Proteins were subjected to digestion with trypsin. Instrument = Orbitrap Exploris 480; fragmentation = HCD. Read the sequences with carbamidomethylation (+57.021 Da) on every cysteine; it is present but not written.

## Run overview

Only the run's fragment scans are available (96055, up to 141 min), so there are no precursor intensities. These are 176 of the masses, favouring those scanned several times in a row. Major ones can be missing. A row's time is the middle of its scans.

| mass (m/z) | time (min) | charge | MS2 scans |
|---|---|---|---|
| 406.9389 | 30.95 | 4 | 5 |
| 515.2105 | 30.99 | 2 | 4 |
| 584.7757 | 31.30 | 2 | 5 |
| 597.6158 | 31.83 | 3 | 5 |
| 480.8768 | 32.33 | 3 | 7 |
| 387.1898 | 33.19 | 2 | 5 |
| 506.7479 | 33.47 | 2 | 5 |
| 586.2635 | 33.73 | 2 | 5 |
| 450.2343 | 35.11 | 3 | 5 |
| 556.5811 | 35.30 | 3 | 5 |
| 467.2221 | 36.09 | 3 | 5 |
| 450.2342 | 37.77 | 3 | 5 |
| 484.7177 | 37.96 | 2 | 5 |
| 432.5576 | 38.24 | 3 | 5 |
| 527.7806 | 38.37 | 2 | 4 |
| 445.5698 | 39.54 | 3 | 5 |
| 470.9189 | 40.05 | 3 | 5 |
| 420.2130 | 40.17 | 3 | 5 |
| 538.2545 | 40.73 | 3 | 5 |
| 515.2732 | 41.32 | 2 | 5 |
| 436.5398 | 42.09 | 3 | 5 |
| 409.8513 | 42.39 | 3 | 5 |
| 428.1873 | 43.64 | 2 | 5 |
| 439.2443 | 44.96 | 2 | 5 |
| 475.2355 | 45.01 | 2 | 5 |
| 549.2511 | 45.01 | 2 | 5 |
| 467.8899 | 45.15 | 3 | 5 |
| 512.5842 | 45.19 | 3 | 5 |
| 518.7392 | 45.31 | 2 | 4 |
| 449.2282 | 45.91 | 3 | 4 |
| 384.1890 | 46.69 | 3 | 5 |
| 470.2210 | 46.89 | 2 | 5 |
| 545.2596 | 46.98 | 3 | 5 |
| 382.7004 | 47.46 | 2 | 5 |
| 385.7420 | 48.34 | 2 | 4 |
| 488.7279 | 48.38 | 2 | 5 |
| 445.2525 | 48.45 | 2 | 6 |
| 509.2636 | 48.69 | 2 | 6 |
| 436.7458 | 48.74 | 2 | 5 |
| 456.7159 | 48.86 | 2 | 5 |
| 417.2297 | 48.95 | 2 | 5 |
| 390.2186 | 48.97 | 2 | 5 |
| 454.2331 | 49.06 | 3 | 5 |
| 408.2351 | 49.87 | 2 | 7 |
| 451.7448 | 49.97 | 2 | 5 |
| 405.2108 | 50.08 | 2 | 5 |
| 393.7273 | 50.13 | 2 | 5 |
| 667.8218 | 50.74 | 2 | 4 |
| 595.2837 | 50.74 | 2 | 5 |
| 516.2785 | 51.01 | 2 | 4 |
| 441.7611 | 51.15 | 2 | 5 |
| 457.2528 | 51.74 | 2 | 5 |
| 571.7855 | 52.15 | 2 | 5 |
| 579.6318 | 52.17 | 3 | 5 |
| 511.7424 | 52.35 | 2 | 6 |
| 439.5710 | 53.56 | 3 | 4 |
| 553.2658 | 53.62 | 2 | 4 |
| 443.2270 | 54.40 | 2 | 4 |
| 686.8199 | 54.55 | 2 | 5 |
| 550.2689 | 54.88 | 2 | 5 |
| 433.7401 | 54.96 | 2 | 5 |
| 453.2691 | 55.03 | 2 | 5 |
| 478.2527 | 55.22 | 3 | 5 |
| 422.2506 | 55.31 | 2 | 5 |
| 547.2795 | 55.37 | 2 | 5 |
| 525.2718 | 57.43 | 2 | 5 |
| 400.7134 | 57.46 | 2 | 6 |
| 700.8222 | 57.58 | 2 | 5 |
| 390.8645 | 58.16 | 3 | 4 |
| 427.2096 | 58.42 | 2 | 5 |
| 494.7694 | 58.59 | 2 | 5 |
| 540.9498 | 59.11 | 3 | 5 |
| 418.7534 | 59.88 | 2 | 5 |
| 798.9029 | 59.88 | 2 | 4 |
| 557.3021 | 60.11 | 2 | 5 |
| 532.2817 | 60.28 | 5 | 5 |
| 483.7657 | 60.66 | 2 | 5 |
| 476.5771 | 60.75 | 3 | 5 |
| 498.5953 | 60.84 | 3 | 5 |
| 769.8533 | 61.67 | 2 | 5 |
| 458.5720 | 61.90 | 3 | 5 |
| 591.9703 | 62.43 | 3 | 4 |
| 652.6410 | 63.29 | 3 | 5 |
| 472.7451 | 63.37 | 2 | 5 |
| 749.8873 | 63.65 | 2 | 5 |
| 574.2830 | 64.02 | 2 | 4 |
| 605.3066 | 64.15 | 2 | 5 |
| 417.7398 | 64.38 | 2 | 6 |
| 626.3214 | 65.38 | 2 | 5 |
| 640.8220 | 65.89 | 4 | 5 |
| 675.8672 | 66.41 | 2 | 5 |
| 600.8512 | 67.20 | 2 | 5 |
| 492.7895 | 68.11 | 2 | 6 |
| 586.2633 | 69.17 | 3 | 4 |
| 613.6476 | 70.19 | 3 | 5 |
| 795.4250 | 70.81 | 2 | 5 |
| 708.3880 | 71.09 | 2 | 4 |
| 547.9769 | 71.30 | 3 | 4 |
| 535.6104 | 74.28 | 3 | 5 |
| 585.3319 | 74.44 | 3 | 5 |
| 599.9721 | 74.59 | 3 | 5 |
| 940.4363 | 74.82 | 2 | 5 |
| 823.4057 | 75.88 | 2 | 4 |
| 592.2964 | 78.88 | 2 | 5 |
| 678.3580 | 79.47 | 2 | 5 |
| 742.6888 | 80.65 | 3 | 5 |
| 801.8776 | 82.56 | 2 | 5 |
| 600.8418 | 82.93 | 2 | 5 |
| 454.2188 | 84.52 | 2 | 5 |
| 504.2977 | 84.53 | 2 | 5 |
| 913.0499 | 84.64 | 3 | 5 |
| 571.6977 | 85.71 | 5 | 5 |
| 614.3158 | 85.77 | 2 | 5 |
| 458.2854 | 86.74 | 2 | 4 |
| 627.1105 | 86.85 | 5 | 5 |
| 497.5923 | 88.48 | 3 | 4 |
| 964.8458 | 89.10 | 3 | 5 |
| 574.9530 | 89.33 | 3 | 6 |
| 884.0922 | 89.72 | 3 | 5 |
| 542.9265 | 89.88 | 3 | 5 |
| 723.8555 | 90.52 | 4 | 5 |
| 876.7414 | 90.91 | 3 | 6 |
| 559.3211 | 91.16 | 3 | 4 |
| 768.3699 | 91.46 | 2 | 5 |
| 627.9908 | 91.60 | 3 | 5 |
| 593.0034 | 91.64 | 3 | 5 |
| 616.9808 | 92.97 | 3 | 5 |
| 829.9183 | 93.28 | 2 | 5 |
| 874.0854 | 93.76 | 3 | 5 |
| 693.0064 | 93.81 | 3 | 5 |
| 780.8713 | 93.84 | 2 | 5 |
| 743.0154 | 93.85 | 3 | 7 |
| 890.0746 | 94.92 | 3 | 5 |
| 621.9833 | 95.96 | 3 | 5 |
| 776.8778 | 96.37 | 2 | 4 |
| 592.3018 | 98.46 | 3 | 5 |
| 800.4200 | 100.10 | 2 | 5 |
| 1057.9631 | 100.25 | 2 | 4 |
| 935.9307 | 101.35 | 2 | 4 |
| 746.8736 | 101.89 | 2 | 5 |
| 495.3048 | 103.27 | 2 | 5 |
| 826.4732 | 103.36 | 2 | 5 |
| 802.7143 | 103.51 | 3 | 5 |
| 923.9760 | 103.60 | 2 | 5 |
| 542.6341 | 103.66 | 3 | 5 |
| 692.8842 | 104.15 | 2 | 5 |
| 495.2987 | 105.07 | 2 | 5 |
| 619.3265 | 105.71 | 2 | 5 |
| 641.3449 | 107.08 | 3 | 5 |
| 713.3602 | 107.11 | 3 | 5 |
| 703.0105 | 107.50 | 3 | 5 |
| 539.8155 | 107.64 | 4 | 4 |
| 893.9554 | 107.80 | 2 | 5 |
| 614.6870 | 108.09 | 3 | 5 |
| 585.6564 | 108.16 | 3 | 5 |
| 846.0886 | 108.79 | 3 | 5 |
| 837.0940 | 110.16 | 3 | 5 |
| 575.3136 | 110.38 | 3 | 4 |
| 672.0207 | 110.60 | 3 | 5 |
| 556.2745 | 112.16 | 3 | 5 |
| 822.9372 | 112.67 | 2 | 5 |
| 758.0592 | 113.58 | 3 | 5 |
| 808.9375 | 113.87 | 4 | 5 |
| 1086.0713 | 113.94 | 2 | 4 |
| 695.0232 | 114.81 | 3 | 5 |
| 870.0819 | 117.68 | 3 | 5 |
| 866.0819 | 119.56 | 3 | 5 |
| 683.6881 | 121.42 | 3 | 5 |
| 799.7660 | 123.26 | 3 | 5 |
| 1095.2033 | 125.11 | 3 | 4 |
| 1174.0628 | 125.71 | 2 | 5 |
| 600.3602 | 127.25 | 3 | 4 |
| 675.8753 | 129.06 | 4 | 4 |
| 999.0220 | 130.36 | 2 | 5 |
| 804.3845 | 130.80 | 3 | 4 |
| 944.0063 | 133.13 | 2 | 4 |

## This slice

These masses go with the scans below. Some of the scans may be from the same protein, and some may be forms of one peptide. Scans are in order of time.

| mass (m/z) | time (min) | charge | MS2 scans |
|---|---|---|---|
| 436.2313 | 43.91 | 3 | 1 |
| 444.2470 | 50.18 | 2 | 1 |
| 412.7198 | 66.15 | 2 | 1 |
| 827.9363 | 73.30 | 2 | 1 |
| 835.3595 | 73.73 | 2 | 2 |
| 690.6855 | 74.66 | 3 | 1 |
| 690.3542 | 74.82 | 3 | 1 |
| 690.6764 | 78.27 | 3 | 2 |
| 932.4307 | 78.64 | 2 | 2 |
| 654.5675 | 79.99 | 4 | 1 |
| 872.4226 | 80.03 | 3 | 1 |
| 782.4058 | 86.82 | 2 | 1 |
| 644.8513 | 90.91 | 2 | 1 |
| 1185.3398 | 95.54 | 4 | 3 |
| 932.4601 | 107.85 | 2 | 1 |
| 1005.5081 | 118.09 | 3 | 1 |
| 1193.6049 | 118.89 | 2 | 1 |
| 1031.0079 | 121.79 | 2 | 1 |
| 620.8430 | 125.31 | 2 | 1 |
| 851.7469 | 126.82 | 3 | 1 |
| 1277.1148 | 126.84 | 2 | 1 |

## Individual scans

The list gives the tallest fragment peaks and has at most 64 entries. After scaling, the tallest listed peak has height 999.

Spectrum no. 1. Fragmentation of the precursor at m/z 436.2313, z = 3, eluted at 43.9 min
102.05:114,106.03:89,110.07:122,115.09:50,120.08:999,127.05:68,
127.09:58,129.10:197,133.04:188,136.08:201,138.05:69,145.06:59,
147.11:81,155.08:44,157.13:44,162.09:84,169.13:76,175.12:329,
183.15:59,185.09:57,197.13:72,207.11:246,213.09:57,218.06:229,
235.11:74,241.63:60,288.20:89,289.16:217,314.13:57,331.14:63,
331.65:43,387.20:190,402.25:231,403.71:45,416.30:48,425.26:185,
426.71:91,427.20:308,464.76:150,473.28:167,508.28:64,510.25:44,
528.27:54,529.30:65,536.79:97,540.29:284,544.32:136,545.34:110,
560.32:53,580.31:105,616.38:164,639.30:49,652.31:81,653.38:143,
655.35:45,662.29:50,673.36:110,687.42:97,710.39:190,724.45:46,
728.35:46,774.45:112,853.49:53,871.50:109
Candidates:
- FSGSGPSAAELKR | confident, 99%
Peak identities: {"y1": 175.12, "y3": 416.30, "y4": 545.34, "y5": 616.38, "y7": 774.45, "y8": 871.50, "y9^2": 464.76, "y10^2": 508.28, "y11^2": 536.79, "y12^2": 580.31, "b2": 235.11, "y8-H2O": 853.49, "y11-NH3^2": 528.27, "a2": 207.11, "imm E": 102.05, "imm F": 120.08}

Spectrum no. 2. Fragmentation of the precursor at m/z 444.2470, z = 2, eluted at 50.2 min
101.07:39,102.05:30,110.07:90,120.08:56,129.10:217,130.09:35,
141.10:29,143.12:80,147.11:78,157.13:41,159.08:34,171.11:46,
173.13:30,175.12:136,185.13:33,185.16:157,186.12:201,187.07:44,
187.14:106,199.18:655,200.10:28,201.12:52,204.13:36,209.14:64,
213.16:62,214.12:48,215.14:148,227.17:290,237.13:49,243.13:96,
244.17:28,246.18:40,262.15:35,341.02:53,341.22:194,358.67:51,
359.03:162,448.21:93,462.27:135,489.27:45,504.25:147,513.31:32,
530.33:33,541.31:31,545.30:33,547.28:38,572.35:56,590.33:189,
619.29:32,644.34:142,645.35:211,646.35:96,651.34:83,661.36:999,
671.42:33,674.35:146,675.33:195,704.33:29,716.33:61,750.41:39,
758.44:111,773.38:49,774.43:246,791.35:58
Candidates:
- IVADIGDGK | leaning, 65%
Peak identities: {"y1": 147.11, "y2": 204.13, "y5": 489.27, "y7": 675.33, "b2": 213.16, "y1-H2O": 129.10, "y1-NH3": 130.09, "y2-H2O": 186.12, "a2": 185.16}

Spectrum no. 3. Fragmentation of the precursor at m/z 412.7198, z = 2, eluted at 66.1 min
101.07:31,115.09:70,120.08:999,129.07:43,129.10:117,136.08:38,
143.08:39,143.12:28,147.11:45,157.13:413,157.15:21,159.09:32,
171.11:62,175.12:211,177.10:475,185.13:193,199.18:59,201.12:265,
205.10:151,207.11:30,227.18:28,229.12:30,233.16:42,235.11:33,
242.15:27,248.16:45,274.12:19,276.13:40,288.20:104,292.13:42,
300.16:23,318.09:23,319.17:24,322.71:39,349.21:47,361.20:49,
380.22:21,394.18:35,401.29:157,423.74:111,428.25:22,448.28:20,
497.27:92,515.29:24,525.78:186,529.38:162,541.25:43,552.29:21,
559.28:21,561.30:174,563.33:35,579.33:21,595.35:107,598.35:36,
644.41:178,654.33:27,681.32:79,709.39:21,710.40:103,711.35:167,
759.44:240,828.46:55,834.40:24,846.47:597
Candidates:
- IGLFCSK | confident, 98%
Peak identities: {"y1": 147.11, "y3": 394.18, "y4": 541.25, "y5": 654.33, "y6": 711.35, "b2": 171.11, "y1-H2O": 129.10, "a2": 143.12, "imm F": 120.08}
Apparently also in the isolation window: IAGFSDDKIIR, charge 3, m/z 412.23; its peaks: y1 175.12, b2 185.13, b3 242.15, y2 288.20, y3 401.29, y4 529.38, y5 644.41, y6 759.44, b8 834.40, y7 846.47

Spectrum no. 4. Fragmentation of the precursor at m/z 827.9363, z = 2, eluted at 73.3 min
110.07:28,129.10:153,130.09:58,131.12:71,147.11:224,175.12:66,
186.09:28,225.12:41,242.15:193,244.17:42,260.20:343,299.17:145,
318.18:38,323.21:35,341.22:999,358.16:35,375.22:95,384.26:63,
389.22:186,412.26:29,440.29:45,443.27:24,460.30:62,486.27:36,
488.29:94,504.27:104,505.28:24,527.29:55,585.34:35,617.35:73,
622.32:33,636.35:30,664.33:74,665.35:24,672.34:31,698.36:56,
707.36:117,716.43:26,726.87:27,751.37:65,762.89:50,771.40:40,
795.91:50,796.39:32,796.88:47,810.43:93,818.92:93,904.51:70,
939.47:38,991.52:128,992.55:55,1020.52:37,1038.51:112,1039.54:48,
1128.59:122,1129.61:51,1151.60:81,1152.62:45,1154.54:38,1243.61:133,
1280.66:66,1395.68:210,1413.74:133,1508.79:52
Candidates:
- LQGIDHSSTVIEDLK | confident, 99%
Peak identities: {"y1": 147.11, "y2": 260.20, "y3": 375.22, "y4": 504.27, "y5": 617.35, "y6": 716.43, "y8": 904.51, "y9": 991.52, "y10": 1128.59, "y11": 1243.61, "y11^2": 622.32, "y13": 1413.74, "y13^2": 707.36, "y14^2": 771.40, "b2": 242.15, "b3": 299.17, "b4": 412.26, "b5": 527.29, "b6": 664.33, "b7": 751.37, "b9": 939.47, "b10": 1038.51, "b11": 1151.60, "b12": 1280.66, "b13": 1395.68, "b14": 1508.79, "y1-H2O": 129.10, "y1-NH3": 130.09, "y13-H2O^2": 698.36, "y14-NH3^2": 762.89, "b2-NH3": 225.12, "b10-H2O": 1020.52, "a4": 384.26, "parent-H2O^2": 818.92, "internal QG": 186.09, "internal IED": 358.16, "imm H": 110.07}

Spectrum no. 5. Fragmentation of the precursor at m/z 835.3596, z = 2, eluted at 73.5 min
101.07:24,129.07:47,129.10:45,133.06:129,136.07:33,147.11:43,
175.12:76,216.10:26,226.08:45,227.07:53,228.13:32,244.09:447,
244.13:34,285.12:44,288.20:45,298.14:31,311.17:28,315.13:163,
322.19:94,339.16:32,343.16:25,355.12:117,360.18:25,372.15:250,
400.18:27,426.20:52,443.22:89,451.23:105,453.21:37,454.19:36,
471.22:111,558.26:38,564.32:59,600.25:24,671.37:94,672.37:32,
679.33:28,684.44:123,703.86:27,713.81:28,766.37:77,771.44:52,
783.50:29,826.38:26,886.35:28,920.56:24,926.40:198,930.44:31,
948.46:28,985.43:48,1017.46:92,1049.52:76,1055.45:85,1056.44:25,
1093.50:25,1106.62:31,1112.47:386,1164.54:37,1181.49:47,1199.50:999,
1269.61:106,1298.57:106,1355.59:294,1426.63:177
Candidates:
- DQAGVSGECSDIEFR | confident, 99%
Peak identities: {"y1": 175.12, "y2": 322.19, "y3": 451.23, "y4": 564.32, "y5": 679.33, "y6": 766.37, "y7": 926.40, "y8": 1055.45, "y9": 1112.47, "y10": 1199.50, "y10^2": 600.25, "y11": 1298.57, "y12": 1355.59, "y13": 1426.63, "y13^2": 713.81, "b2": 244.09, "b3": 315.13, "b4": 372.15, "b5": 471.22, "b6": 558.26, "y10-H2O": 1181.49, "b2-H2O": 226.08, "b2-NH3": 227.07, "b4-NH3": 355.12, "b5-H2O": 453.21, "b5-NH3": 454.19, "a2": 216.10, "a5": 443.22, "internal AG": 129.07, "internal AGV": 228.13, "imm Q": 101.07}

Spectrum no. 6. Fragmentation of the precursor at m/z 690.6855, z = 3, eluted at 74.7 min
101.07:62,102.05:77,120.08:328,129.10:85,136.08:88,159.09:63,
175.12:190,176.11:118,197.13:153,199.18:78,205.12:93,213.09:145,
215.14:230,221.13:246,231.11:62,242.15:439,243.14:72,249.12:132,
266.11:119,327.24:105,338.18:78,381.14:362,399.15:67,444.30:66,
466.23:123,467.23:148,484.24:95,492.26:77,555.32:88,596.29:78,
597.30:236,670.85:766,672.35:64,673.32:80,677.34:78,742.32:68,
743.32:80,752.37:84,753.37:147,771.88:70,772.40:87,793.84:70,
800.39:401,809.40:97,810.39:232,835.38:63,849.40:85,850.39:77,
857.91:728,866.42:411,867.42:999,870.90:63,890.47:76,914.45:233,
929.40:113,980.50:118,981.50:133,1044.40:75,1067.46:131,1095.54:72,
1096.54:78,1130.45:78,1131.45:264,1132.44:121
Candidates:
- AGLIDGSDPNGLNGATGDLRR picked at isotope +1 | fairly confident, 90%
Peak identities: {"y1": 175.12, "y3": 444.30, "y13^2": 670.85, "y15^2": 771.88, "y16^2": 800.39, "y17^2": 857.91, "y18^2": 914.45, "b3": 242.15, "y17-NH3^2": 849.40, "a2": 101.07}

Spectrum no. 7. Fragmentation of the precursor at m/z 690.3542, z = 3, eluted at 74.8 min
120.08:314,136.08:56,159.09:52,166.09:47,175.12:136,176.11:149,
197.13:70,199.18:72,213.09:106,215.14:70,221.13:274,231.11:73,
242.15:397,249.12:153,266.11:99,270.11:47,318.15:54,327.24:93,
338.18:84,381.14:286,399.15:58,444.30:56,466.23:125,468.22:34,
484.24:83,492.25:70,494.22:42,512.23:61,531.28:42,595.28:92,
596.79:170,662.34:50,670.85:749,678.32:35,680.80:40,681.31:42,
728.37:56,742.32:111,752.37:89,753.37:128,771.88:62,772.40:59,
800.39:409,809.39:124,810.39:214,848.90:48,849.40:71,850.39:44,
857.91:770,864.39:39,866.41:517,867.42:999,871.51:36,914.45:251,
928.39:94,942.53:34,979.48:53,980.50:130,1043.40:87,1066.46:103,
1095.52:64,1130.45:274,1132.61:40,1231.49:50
Candidates:
- AGLIDGSDPNGLNGATGDLRR | fairly confident, 90%
Peak identities: {"y1": 175.12, "y3": 444.30, "y13^2": 670.85, "y14^2": 728.37, "y15^2": 771.88, "y16^2": 800.39, "y17^2": 857.91, "y18^2": 914.45, "b3": 242.15, "y13-NH3^2": 662.34, "y17-H2O^2": 848.90, "y17-NH3^2": 849.40}
Apparently also in the isolation window: EGPDIGGPYGPYR, charge 2, m/z 689.32; its peaks: y2 338.18, b4 399.15, y4 492.25, b5 512.23, y6 752.37, y7 809.39, y8 866.41

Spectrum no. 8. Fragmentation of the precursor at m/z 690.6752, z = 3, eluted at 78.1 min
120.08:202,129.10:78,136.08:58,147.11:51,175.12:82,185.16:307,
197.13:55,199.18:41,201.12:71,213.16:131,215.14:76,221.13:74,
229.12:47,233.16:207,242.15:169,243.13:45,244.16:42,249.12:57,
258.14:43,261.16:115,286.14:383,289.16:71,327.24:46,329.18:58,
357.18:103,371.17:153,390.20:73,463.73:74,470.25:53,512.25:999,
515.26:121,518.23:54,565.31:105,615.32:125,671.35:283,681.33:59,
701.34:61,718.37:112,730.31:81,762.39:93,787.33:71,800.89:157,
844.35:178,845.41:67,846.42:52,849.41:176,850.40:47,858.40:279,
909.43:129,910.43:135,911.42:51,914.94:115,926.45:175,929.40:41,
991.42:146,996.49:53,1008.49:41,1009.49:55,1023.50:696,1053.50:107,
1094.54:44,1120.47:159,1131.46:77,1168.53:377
Compared with scan 7, the neutral mass is about 0.96 Da heavier. The peaks in common include scan 7's b3 and y1. Shifted by that mass, divided by the ion's charge: scan 7's y13^2 to 671.35, y16^2 to 800.89, y17^2 to 858.40, y18^2 to 914.94.
Candidates:
- AGLIDGSDPN(deam)GLNGATGDLRR | leaning, 80%
- AGLIDGSDPNGLN(deam)GATGDLRR | doubtful, 5%
Peak identities, assuming the first: {"y1": 175.12, "y11^2": 565.31, "y13^2": 671.35, "y16^2": 800.89, "y17^2": 858.40, "y18^2": 914.94, "b3": 242.15}

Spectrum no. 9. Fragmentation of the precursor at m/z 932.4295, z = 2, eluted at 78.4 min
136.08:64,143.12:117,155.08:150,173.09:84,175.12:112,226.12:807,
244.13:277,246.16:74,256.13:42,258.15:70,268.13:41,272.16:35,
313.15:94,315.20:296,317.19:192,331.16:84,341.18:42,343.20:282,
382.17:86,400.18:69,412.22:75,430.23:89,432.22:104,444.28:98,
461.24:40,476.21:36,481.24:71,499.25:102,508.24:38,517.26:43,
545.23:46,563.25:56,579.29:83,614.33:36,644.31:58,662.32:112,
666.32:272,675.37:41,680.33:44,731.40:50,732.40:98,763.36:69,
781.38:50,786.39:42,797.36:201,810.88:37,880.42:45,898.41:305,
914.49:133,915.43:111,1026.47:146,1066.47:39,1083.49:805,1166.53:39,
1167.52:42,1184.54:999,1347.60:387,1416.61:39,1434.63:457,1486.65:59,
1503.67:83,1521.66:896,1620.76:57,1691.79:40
Candidates:
- ATAVSSYTGQTMSFDAAR | confident, 99%
Peak identities: {"y1": 175.12, "y2": 246.16, "y3": 317.19, "y4": 432.22, "y5": 579.29, "y6": 666.32, "y7": 797.36, "y8": 898.41, "y9": 1026.47, "y10": 1083.49, "y11": 1184.54, "y12": 1347.60, "y13": 1434.63, "y14": 1521.66, "y15^2": 810.88, "b2": 173.09, "b3": 244.13, "b4": 343.20, "b5": 430.23, "b6": 517.26, "b7": 680.33, "b8": 781.38, "y10-NH3": 1066.47, "y11-H2O": 1166.53, "y11-NH3": 1167.52, "y13-H2O": 1416.61, "y14-H2O": 1503.67, "b2-H2O": 155.08, "b3-H2O": 226.12, "b5-H2O": 412.22, "b6-H2O": 499.25, "b7-H2O": 662.32, "b8-H2O": 763.36, "a4": 315.20, "internal AVS": 258.15, "internal TAV": 272.16, "imm Y": 136.08}

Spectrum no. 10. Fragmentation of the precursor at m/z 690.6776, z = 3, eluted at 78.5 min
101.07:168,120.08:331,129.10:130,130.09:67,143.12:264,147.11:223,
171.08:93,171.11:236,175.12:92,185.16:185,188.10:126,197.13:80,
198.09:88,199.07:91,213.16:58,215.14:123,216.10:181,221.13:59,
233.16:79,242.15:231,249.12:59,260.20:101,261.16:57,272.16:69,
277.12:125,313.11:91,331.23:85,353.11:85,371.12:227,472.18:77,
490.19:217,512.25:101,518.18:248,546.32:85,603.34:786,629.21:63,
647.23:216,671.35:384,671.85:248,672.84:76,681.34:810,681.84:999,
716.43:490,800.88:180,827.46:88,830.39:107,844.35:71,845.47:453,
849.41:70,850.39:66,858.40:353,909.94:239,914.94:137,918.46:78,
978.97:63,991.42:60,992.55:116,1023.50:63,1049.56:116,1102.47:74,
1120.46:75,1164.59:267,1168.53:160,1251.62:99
Compared with scan 7, the neutral mass is about 0.97 Da heavier. Recurring here: scan 7's b3 and y1. Shifted by that mass, divided by the ion's charge: that scan's y13^2 to 671.35, y16^2 to 800.88, y17^2 to 858.40, y18^2 to 914.94.
Candidates:
- AGLIDGSDPNGLN(deam)GATGDLRR | leaning, 70%
- AGLIDGSDPN(deam)GLNGATGDLRR | doubtful, 15%
Peak identities, assuming the first: {"y1": 175.12, "y8": 845.47, "y13^2": 671.35, "y16^2": 800.88, "y17^2": 858.40, "y18^2": 914.94, "b3": 242.15, "y8-H2O": 827.46, "y17-H2O^2": 849.41, "a2": 101.07}

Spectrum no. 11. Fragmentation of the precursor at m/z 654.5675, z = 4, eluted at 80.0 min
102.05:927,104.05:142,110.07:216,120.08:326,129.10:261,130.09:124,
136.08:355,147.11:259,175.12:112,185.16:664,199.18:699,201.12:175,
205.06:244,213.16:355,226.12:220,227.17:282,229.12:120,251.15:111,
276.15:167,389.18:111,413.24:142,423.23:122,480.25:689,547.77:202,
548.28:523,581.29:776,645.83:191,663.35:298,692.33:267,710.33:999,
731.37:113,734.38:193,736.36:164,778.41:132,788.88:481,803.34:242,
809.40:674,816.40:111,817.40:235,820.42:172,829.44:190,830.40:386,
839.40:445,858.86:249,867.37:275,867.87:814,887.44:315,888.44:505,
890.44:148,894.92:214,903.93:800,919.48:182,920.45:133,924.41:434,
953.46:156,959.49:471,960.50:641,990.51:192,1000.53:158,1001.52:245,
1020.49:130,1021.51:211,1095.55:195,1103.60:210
Candidates:
- VLEALHDTRPDVDDTEVETGFEK | confident, 99%
Peak identities: {"y1": 147.11, "y2": 276.15, "y3": 423.23, "y4": 480.25, "y5": 581.29, "y6": 710.33, "y7": 809.40, "b2": 213.16, "b4": 413.24, "b7": 778.41, "b13^2": 731.37, "b14^2": 788.88, "b15^2": 839.40, "b16^2": 903.93, "b17^2": 953.46, "y1-H2O": 129.10, "y1-NH3": 130.09, "y6-H2O": 692.33, "y8-H2O": 920.45, "b15-H2O^2": 830.40, "b16-H2O^2": 894.92, "a2": 185.16, "internal EV-CO": 201.12, "internal EV": 229.12, "imm E": 102.05, "imm H": 110.07, "imm F": 120.08}
Apparently also in the isolation window: IHPGTFYALPQAPQQYK, charge 3, m/z 653.67; its peaks: b2 251.15, y5 663.35, y6 734.38, b7 816.40, b8 887.44, y8 959.49, b9 1000.53

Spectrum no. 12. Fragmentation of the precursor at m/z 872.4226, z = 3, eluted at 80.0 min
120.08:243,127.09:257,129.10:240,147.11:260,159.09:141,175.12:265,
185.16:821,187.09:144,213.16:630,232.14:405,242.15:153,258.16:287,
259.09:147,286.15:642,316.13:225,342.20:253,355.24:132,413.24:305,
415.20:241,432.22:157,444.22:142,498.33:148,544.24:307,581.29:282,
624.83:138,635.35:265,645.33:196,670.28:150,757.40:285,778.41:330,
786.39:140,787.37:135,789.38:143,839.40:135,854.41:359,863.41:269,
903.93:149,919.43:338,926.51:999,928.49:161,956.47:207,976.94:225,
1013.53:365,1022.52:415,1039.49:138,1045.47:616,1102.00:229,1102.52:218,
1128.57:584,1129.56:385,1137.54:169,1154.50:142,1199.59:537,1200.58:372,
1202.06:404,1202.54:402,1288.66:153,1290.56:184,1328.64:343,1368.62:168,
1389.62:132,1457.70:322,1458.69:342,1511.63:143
The same neutral mass as scan 11, in a different charge state and at about the same time. The peaks in common include that scan's b2, b4, b7, b15^2, b16^2, y1 and y5.
Candidates:
- VLEALHDTRPDVDDTEVETGFEK | confident, 99%
Peak identities: {"y1": 147.11, "y5": 581.29, "y9": 1039.49, "y10": 1154.50, "y12": 1368.62, "y16^2": 919.43, "y17^2": 976.94, "y18^2": 1045.47, "y19^2": 1102.00, "y20^2": 1137.54, "y21^2": 1202.06, "b2": 213.16, "b3": 342.20, "b4": 413.24, "b7": 778.41, "b15^2": 839.40, "b16^2": 903.93, "y1-H2O": 129.10, "a2": 185.16, "imm F": 120.08}

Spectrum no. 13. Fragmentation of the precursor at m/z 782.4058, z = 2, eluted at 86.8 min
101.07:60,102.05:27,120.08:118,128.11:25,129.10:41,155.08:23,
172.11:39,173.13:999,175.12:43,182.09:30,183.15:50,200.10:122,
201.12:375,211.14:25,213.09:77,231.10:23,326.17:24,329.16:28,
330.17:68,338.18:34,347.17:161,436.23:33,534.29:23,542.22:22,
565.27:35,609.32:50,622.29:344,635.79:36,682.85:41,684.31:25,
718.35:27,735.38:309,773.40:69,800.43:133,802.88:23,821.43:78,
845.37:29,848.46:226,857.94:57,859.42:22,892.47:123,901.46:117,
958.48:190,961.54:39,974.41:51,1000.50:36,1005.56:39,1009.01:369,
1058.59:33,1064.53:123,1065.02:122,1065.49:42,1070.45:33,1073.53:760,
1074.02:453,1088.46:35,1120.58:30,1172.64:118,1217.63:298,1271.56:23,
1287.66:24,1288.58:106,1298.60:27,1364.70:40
Candidates:
- QAFPDIASTVNTATK | confident, 99%
Peak identities: {"y5": 534.29, "y8": 821.43, "y9": 892.47, "y10": 1005.56, "y11": 1120.58, "y12": 1217.63, "y12^2": 609.32, "y13": 1364.70, "y13^2": 682.85, "b2": 200.10, "b3": 347.17, "y1-H2O": 129.10, "b2-H2O": 182.09, "b3-H2O": 329.16, "a1": 101.07, "a2": 172.11, "parent-H2O^2": 773.40, "imm F": 120.08}
Apparently also in the isolation window: TVETNSDGRVDGGPILIGENFR, charge 3, m/z 782.73; its peaks: y1 175.12, b2 201.12, y3 436.23, y4 565.27, y5 622.29, y6 735.38, y7 848.46, y8 961.54, y9 1058.59, y11 1172.64, y12 1287.66, b13 1288.58

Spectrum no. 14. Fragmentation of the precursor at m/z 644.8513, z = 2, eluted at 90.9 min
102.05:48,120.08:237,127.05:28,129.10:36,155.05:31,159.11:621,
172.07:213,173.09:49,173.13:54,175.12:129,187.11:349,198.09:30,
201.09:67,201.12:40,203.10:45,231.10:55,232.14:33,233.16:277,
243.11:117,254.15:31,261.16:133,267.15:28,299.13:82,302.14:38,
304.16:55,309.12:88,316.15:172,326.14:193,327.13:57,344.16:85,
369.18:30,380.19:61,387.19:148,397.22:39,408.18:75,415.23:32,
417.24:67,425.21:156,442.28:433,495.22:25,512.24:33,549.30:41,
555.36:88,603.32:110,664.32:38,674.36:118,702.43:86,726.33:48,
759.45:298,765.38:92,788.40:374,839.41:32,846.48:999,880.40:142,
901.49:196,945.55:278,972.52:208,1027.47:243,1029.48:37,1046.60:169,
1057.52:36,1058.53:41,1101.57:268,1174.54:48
Candidates:
- GNATVSGFIPLGR | confident, 99%
Peak identities: {"y1": 175.12, "y2": 232.14, "y4": 442.28, "y5": 555.36, "y6": 702.43, "y7": 759.45, "y8": 846.48, "y9": 945.55, "y10": 1046.60, "b2": 172.07, "b3": 243.11, "b4": 344.16, "y8-NH3^2": 415.23, "b2-NH3": 155.05, "b4-H2O": 326.14, "b4-NH3": 327.13, "b6-H2O": 512.24, "internal AT": 173.09, "internal TV-CO": 173.13, "internal TV": 201.12, "internal FI-CO": 233.16, "internal FI": 261.16, "imm F": 120.08}
Apparently also in the isolation window: SVEAINAWIER, charge 2, m/z 644.34; its peaks: b2 187.11, y2 304.16, b3 316.15, b4 387.19, y3 417.24, y4 603.32, y5 674.36, y6 788.40, y7 901.49, y8 972.52, y9 1101.57

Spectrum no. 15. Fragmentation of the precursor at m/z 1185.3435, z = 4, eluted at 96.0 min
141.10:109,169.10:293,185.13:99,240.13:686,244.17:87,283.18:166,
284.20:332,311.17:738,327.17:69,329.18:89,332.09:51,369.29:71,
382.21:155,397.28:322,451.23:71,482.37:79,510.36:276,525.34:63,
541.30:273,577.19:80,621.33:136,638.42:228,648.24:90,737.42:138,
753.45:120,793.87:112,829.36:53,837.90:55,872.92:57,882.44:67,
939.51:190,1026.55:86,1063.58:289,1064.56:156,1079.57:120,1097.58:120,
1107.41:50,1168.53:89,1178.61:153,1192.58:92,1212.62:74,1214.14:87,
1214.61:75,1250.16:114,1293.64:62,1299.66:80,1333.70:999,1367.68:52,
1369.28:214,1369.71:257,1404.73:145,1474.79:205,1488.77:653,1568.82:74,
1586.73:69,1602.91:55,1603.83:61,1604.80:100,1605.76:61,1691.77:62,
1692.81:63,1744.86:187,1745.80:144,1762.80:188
Candidates: unassigned

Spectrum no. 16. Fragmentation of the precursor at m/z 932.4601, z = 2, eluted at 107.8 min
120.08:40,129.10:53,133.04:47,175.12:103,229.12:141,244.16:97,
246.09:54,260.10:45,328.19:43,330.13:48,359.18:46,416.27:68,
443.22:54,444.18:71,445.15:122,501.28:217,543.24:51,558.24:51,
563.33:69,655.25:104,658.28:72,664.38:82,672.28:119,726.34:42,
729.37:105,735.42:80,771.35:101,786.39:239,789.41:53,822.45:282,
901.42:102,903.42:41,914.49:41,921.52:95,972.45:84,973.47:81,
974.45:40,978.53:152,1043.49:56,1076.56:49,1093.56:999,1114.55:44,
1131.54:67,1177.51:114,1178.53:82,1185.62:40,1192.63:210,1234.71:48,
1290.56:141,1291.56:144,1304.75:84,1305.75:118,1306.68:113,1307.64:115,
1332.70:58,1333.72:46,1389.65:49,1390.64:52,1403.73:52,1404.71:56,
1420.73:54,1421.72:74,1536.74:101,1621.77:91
Candidates:
- IDVDDNVN(deam)GVSATFGALR | confident, 99%
Peak identities: {"y1": 175.12, "y4": 416.27, "y5": 563.33, "y6": 664.38, "y7": 735.42, "y8": 822.45, "y9": 921.52, "y10": 978.53, "y11": 1093.56, "y12": 1192.63, "y13": 1306.68, "y14": 1421.72, "y15": 1536.74, "b2": 229.12, "b3": 328.19, "b4": 443.22, "b5": 558.24, "b6": 672.28, "b7": 771.35, "b6-NH3": 655.25, "internal DVD": 330.13, "internal VDDN": 444.18, "imm F": 120.08}

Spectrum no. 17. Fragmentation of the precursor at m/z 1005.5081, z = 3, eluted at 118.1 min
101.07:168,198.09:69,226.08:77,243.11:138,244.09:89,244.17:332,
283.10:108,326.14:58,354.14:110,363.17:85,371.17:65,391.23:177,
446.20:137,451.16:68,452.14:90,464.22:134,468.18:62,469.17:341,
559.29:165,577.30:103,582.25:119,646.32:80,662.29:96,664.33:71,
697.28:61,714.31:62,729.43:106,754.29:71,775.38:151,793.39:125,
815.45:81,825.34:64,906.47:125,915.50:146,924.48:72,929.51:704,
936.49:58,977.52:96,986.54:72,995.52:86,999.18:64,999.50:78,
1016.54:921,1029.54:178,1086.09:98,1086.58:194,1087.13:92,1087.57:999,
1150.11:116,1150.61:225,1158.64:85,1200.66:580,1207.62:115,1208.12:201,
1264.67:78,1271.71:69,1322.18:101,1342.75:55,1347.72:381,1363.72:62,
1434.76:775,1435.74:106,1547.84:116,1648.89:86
Candidates:
- QNGADLDGAISVQDANTAIKDWPQIFPK picked at isotope +2 | confident, 98%
Peak identities: {"y2": 244.17, "y3": 391.23, "y6": 729.43, "y7": 915.50, "y9": 1158.64, "y10": 1271.71, "y11": 1342.75, "y16^2": 936.49, "y18^2": 1029.54, "y19^2": 1086.09, "y21^2": 1150.11, "y22^2": 1207.62, "b2": 243.11, "b4": 371.17, "b7": 714.31, "y17-NH3^2": 977.52, "b2-NH3": 226.08, "b3-NH3": 283.10, "b4-NH3": 354.14, "b5-H2O": 468.18, "b5-NH3": 469.17, "b6-NH3": 582.25, "b7-NH3": 697.28, "b8-NH3": 754.29, "b9-NH3": 825.34, "a1": 101.07, "parent-NH3^3": 999.18, "internal GAD": 244.09, "y21^2 isotope": 1150.61, "y22^2 isotope": 1208.12}

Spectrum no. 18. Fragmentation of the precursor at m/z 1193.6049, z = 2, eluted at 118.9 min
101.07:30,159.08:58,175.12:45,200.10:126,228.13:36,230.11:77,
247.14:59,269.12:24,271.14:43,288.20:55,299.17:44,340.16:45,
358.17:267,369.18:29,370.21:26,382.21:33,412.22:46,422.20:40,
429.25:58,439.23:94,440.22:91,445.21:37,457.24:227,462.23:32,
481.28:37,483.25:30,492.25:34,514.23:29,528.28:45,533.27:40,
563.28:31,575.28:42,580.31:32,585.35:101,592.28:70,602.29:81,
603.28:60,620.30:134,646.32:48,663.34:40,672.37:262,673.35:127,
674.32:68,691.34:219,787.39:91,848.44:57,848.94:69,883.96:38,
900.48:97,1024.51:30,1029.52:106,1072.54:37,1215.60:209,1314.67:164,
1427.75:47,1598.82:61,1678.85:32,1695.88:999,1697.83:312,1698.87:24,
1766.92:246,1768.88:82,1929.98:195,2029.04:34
Candidates:
- SAAQVYAPGNIVWELDSPAEIR | confident, 99%
Peak identities: {"y1": 175.12, "y2": 288.20, "y6": 672.37, "y7": 787.39, "y8": 900.48, "y9": 1029.52, "y10": 1215.60, "y11": 1314.67, "y12": 1427.75, "y14": 1598.82, "y15": 1695.88, "y15^2": 848.44, "y16": 1766.92, "y16^2": 883.96, "y17": 1929.98, "y18": 2029.04, "b2": 159.08, "b3": 230.11, "b4": 358.17, "b5": 457.24, "b6": 620.30, "b7": 691.34, "b11": 1072.54, "y15-NH3": 1678.85, "b4-H2O": 340.16, "b5-H2O": 439.23, "b5-NH3": 440.22, "b6-H2O": 602.29, "b6-NH3": 603.28, "b7-NH3": 674.32, "b16-NH3": 1697.83, "a7": 663.34, "internal AQ": 200.10, "internal QV": 228.13, "internal PGN": 269.12, "internal AAQ": 271.14, "internal AQV": 299.17, "internal AAQV": 370.21, "internal PGNI": 382.21, "internal AQVY": 462.23, "internal PGNIV": 481.28, "imm Q": 101.07, "y15^2 isotope": 848.94}

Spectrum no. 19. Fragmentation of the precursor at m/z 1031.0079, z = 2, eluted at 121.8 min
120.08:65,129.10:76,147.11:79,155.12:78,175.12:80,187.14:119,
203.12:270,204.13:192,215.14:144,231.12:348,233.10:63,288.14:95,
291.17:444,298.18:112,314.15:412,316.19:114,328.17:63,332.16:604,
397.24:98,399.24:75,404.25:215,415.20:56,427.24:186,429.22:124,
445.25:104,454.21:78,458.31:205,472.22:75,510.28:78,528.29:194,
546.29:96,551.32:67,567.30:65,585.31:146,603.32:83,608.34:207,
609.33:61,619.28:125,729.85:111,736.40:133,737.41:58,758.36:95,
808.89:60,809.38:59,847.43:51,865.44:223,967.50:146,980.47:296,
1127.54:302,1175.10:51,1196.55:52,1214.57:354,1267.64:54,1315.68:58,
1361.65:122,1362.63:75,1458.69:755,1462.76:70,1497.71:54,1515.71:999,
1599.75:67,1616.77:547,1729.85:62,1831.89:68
Candidates:
- VMTLTGPFSFDEQGFLSGK | confident, 99%
Peak identities: {"y1": 147.11, "y2": 204.13, "y3": 291.17, "y4": 404.25, "y5": 551.32, "y6": 608.34, "y7": 736.40, "y8": 865.44, "y9": 980.47, "y10": 1127.54, "y11": 1214.57, "y12": 1361.65, "y13": 1458.69, "y13^2": 729.85, "y14": 1515.71, "y14^2": 758.36, "y15": 1616.77, "y15^2": 808.89, "y16": 1729.85, "b2": 231.12, "b3": 332.16, "b4": 445.25, "b5": 546.29, "b6": 603.32, "b8": 847.43, "y1-H2O": 129.10, "y14-H2O": 1497.71, "b3-H2O": 314.15, "b4-H2O": 427.24, "b5-H2O": 528.29, "b6-H2O": 585.31, "a2": 203.12, "internal TL-CO": 187.14, "internal TL": 215.14, "internal MT": 233.10, "internal TLT-H2O": 298.18, "internal TLT": 316.19, "imm F": 120.08}

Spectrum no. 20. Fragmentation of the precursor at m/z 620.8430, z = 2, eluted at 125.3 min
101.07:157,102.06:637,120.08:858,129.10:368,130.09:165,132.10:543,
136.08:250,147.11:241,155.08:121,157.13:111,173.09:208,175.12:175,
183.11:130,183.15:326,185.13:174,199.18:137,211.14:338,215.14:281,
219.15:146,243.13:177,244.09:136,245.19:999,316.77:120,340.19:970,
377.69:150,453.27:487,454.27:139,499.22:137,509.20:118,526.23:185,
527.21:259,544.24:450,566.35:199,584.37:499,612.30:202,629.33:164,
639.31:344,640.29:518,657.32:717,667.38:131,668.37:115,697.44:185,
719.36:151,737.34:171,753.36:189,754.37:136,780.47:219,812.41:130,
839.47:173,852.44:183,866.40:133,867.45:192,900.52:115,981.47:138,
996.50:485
Candidates:
- TANEGALPLELI | tentative, 50%
- TANEGALPLELL | tentative, 50%
Peak identities, assuming the first: {"y1": 132.10, "y2": 245.19, "y6": 697.44, "b2": 173.09, "b6": 544.24, "b7": 657.32, "b8": 754.37, "b9": 867.45, "b10": 996.50, "y5-H2O": 566.35, "b2-H2O": 155.08, "b6-H2O": 526.23, "b6-NH3": 527.21, "b7-H2O": 639.31, "b7-NH3": 640.29, "a7": 629.33, "internal AL-CO": 157.13, "internal LP-CO": 183.15, "internal AL": 185.13, "internal LP": 211.14, "internal LE-CO": 215.14, "internal LE": 243.13, "internal NE": 244.09, "internal PLE": 340.19, "internal LPLE": 453.27, "imm E": 102.06}

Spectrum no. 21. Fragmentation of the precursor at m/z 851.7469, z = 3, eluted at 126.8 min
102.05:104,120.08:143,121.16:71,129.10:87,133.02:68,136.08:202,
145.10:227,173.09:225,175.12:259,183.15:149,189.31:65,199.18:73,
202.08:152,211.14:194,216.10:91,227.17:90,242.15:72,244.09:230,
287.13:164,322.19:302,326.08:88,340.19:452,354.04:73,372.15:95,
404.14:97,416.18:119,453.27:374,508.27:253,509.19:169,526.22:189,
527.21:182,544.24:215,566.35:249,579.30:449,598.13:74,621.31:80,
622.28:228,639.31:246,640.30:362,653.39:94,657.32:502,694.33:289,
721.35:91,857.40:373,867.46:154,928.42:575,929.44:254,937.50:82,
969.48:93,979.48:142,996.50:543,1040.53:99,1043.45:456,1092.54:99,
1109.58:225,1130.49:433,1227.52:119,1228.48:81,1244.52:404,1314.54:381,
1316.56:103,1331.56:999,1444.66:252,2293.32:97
Candidates:
- TANEGALPLELISNSDAYDAWFR | confident, 99%
Peak identities: {"y1": 175.12, "y2": 322.19, "y3": 508.27, "y4": 579.30, "y5": 694.33, "y6": 857.40, "y7": 928.42, "y8": 1043.45, "y9": 1130.49, "y10": 1244.52, "y11": 1331.56, "y12": 1444.66, "b2": 173.09, "b3": 287.13, "b4": 416.18, "b6": 544.24, "b7": 657.32, "b9": 867.46, "b10": 996.50, "b11": 1109.58, "y10-NH3": 1227.52, "y11-NH3": 1314.54, "b6-H2O": 526.22, "b6-NH3": 527.21, "b7-H2O": 639.31, "b7-NH3": 640.30, "b10-NH3": 979.48, "b11-NH3": 1092.54, "a2": 145.10, "internal LP-CO": 183.15, "internal LI-CO": 199.18, "internal SN": 202.08, "internal LP": 211.14, "internal NE-CO": 216.10, "internal LI": 227.17, "internal NE": 244.09, "internal PLE": 340.19, "internal ANEG": 372.15, "internal SNSD": 404.14, "internal LPLE": 453.27, "internal PLELI": 566.35, "internal PLELIS": 653.39, "imm E": 102.05, "imm F": 120.08, "imm Y": 136.08}

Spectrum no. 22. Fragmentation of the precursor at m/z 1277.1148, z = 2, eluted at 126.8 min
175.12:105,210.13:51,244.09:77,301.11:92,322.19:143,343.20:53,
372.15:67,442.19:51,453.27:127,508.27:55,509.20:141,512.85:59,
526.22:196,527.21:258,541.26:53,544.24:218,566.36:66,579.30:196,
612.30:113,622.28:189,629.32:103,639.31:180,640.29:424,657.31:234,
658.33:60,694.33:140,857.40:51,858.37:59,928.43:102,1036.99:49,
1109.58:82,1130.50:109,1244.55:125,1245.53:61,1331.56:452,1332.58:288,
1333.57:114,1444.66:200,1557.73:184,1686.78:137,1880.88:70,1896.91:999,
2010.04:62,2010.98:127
Same neutral mass as scan 21, in a different charge state and at about the same time. The peaks in common include scan 21's y4, y5, y6, y7, y9, y10, y11 and y12.
Candidates:
- TANEGALPLELISNSDAYDAWFR | confident, 99%
Peak identities: {"y1": 175.12, "y2": 322.19, "y3": 508.27, "y4": 579.30, "y5": 694.33, "y6": 857.40, "y7": 928.43, "y9": 1130.50, "y10": 1244.55, "y11": 1331.56, "y12": 1444.66, "y13": 1557.73, "y14": 1686.78, "y16": 1896.91, "b6": 544.24, "b7": 657.31, "b11": 1109.58, "b6-H2O": 526.22, "b6-NH3": 527.21, "b7-H2O": 639.31, "b7-NH3": 640.29, "a7": 629.32, "internal NE": 244.09, "internal NEG": 301.11, "internal ANEG": 372.15, "internal LPLE": 453.27, "internal PLELI": 566.36}

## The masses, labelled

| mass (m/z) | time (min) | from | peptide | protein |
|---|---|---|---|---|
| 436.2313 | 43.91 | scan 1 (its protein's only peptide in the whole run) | FSGSGPSAAELKR | Epimerase (Q1M3N0) (rests on one peptide) |
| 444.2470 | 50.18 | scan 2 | IVADIGDGK (uncertain) | DUF2125 domain-containing protein (Q1MB61), if the peptide is right |
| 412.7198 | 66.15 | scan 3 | IGLFCSK | DUF2125 domain-containing protein (Q1MB61) |
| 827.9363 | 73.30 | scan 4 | LQGIDHSSTVIEDLK | DUF2125 domain-containing protein (Q1MB61) |
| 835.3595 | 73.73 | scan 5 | DQAGVSGECSDIEFR | DUF2125 domain-containing protein (Q1MB61) |
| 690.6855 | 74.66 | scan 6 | AGLIDGSDPNGLNGATGDLRR picked at isotope +1 | DUF2125 domain-containing protein (Q1MB61) |
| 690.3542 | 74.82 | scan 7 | AGLIDGSDPNGLNGATGDLRR | DUF2125 domain-containing protein (Q1MB61) |
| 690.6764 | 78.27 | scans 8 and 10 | AGLIDGSDPN(deam)GLNGATGDLRR (site uncertain) | DUF2125 domain-containing protein (Q1MB61) |
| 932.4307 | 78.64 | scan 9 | ATAVSSYTGQTMSFDAAR | DUF2125 domain-containing protein (Q1MB61) |
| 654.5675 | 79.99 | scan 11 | VLEALHDTRPDVDDTEVETGFEK | DNA-damage-inducible protein (Q1MGB2) |
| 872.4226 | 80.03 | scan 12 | VLEALHDTRPDVDDTEVETGFEK | DNA-damage-inducible protein (Q1MGB2) |
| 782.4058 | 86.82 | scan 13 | QAFPDIASTVNTATK | DUF2125 domain-containing protein (Q1MB61) |
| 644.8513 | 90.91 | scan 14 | GNATVSGFIPLGR | DUF2125 domain-containing protein (Q1MB61) |
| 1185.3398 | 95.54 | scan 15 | no label | - |
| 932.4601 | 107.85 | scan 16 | IDVDDNVN(deam)GVSATFGALR | DUF2125 domain-containing protein (Q1MB61) |
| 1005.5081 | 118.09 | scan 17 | QNGADLDGAISVQDANTAIKDWPQIFPK picked at isotope +2 | DUF2125 domain-containing protein (Q1MB61) |
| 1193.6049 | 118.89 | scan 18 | SAAQVYAPGNIVWELDSPAEIR | DUF2125 domain-containing protein (Q1MB61) |
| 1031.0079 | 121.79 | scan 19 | VMTLTGPFSFDEQGFLSGK | DUF2125 domain-containing protein (Q1MB61) |
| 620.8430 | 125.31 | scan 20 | TANEGALPLELI (I or L uncertain) | DNA-damage-inducible protein (Q1MGB2) |
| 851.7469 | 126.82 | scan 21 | TANEGALPLELISNSDAYDAWFR | DNA-damage-inducible protein (Q1MGB2) |
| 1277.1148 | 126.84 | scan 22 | TANEGALPLELISNSDAYDAWFR | DNA-damage-inducible protein (Q1MGB2) |

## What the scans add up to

- Scans 3, 4, 5, 6, 7, 8, 9, 10, 13, 14, 16, 17, 18 and 19: 11 peptides of DUF2125 domain-containing protein (RL4335, Q1MB61, Rhizobium johnstonii). These scans cover residues 55-69, 75-121, 143-175, 182-209, 222-242, 252-270, 287-301 and 322-334 of its 338 residues. Scan 2 may belong here too.
- Scans 11, 12, 20, 21 and 22: 3 peptides of DNA-damage-inducible protein (RL2523, Q1MGB2, Rhizobium johnstonii). These scans cover residues 41-63 and 66-88 of its 102 residues.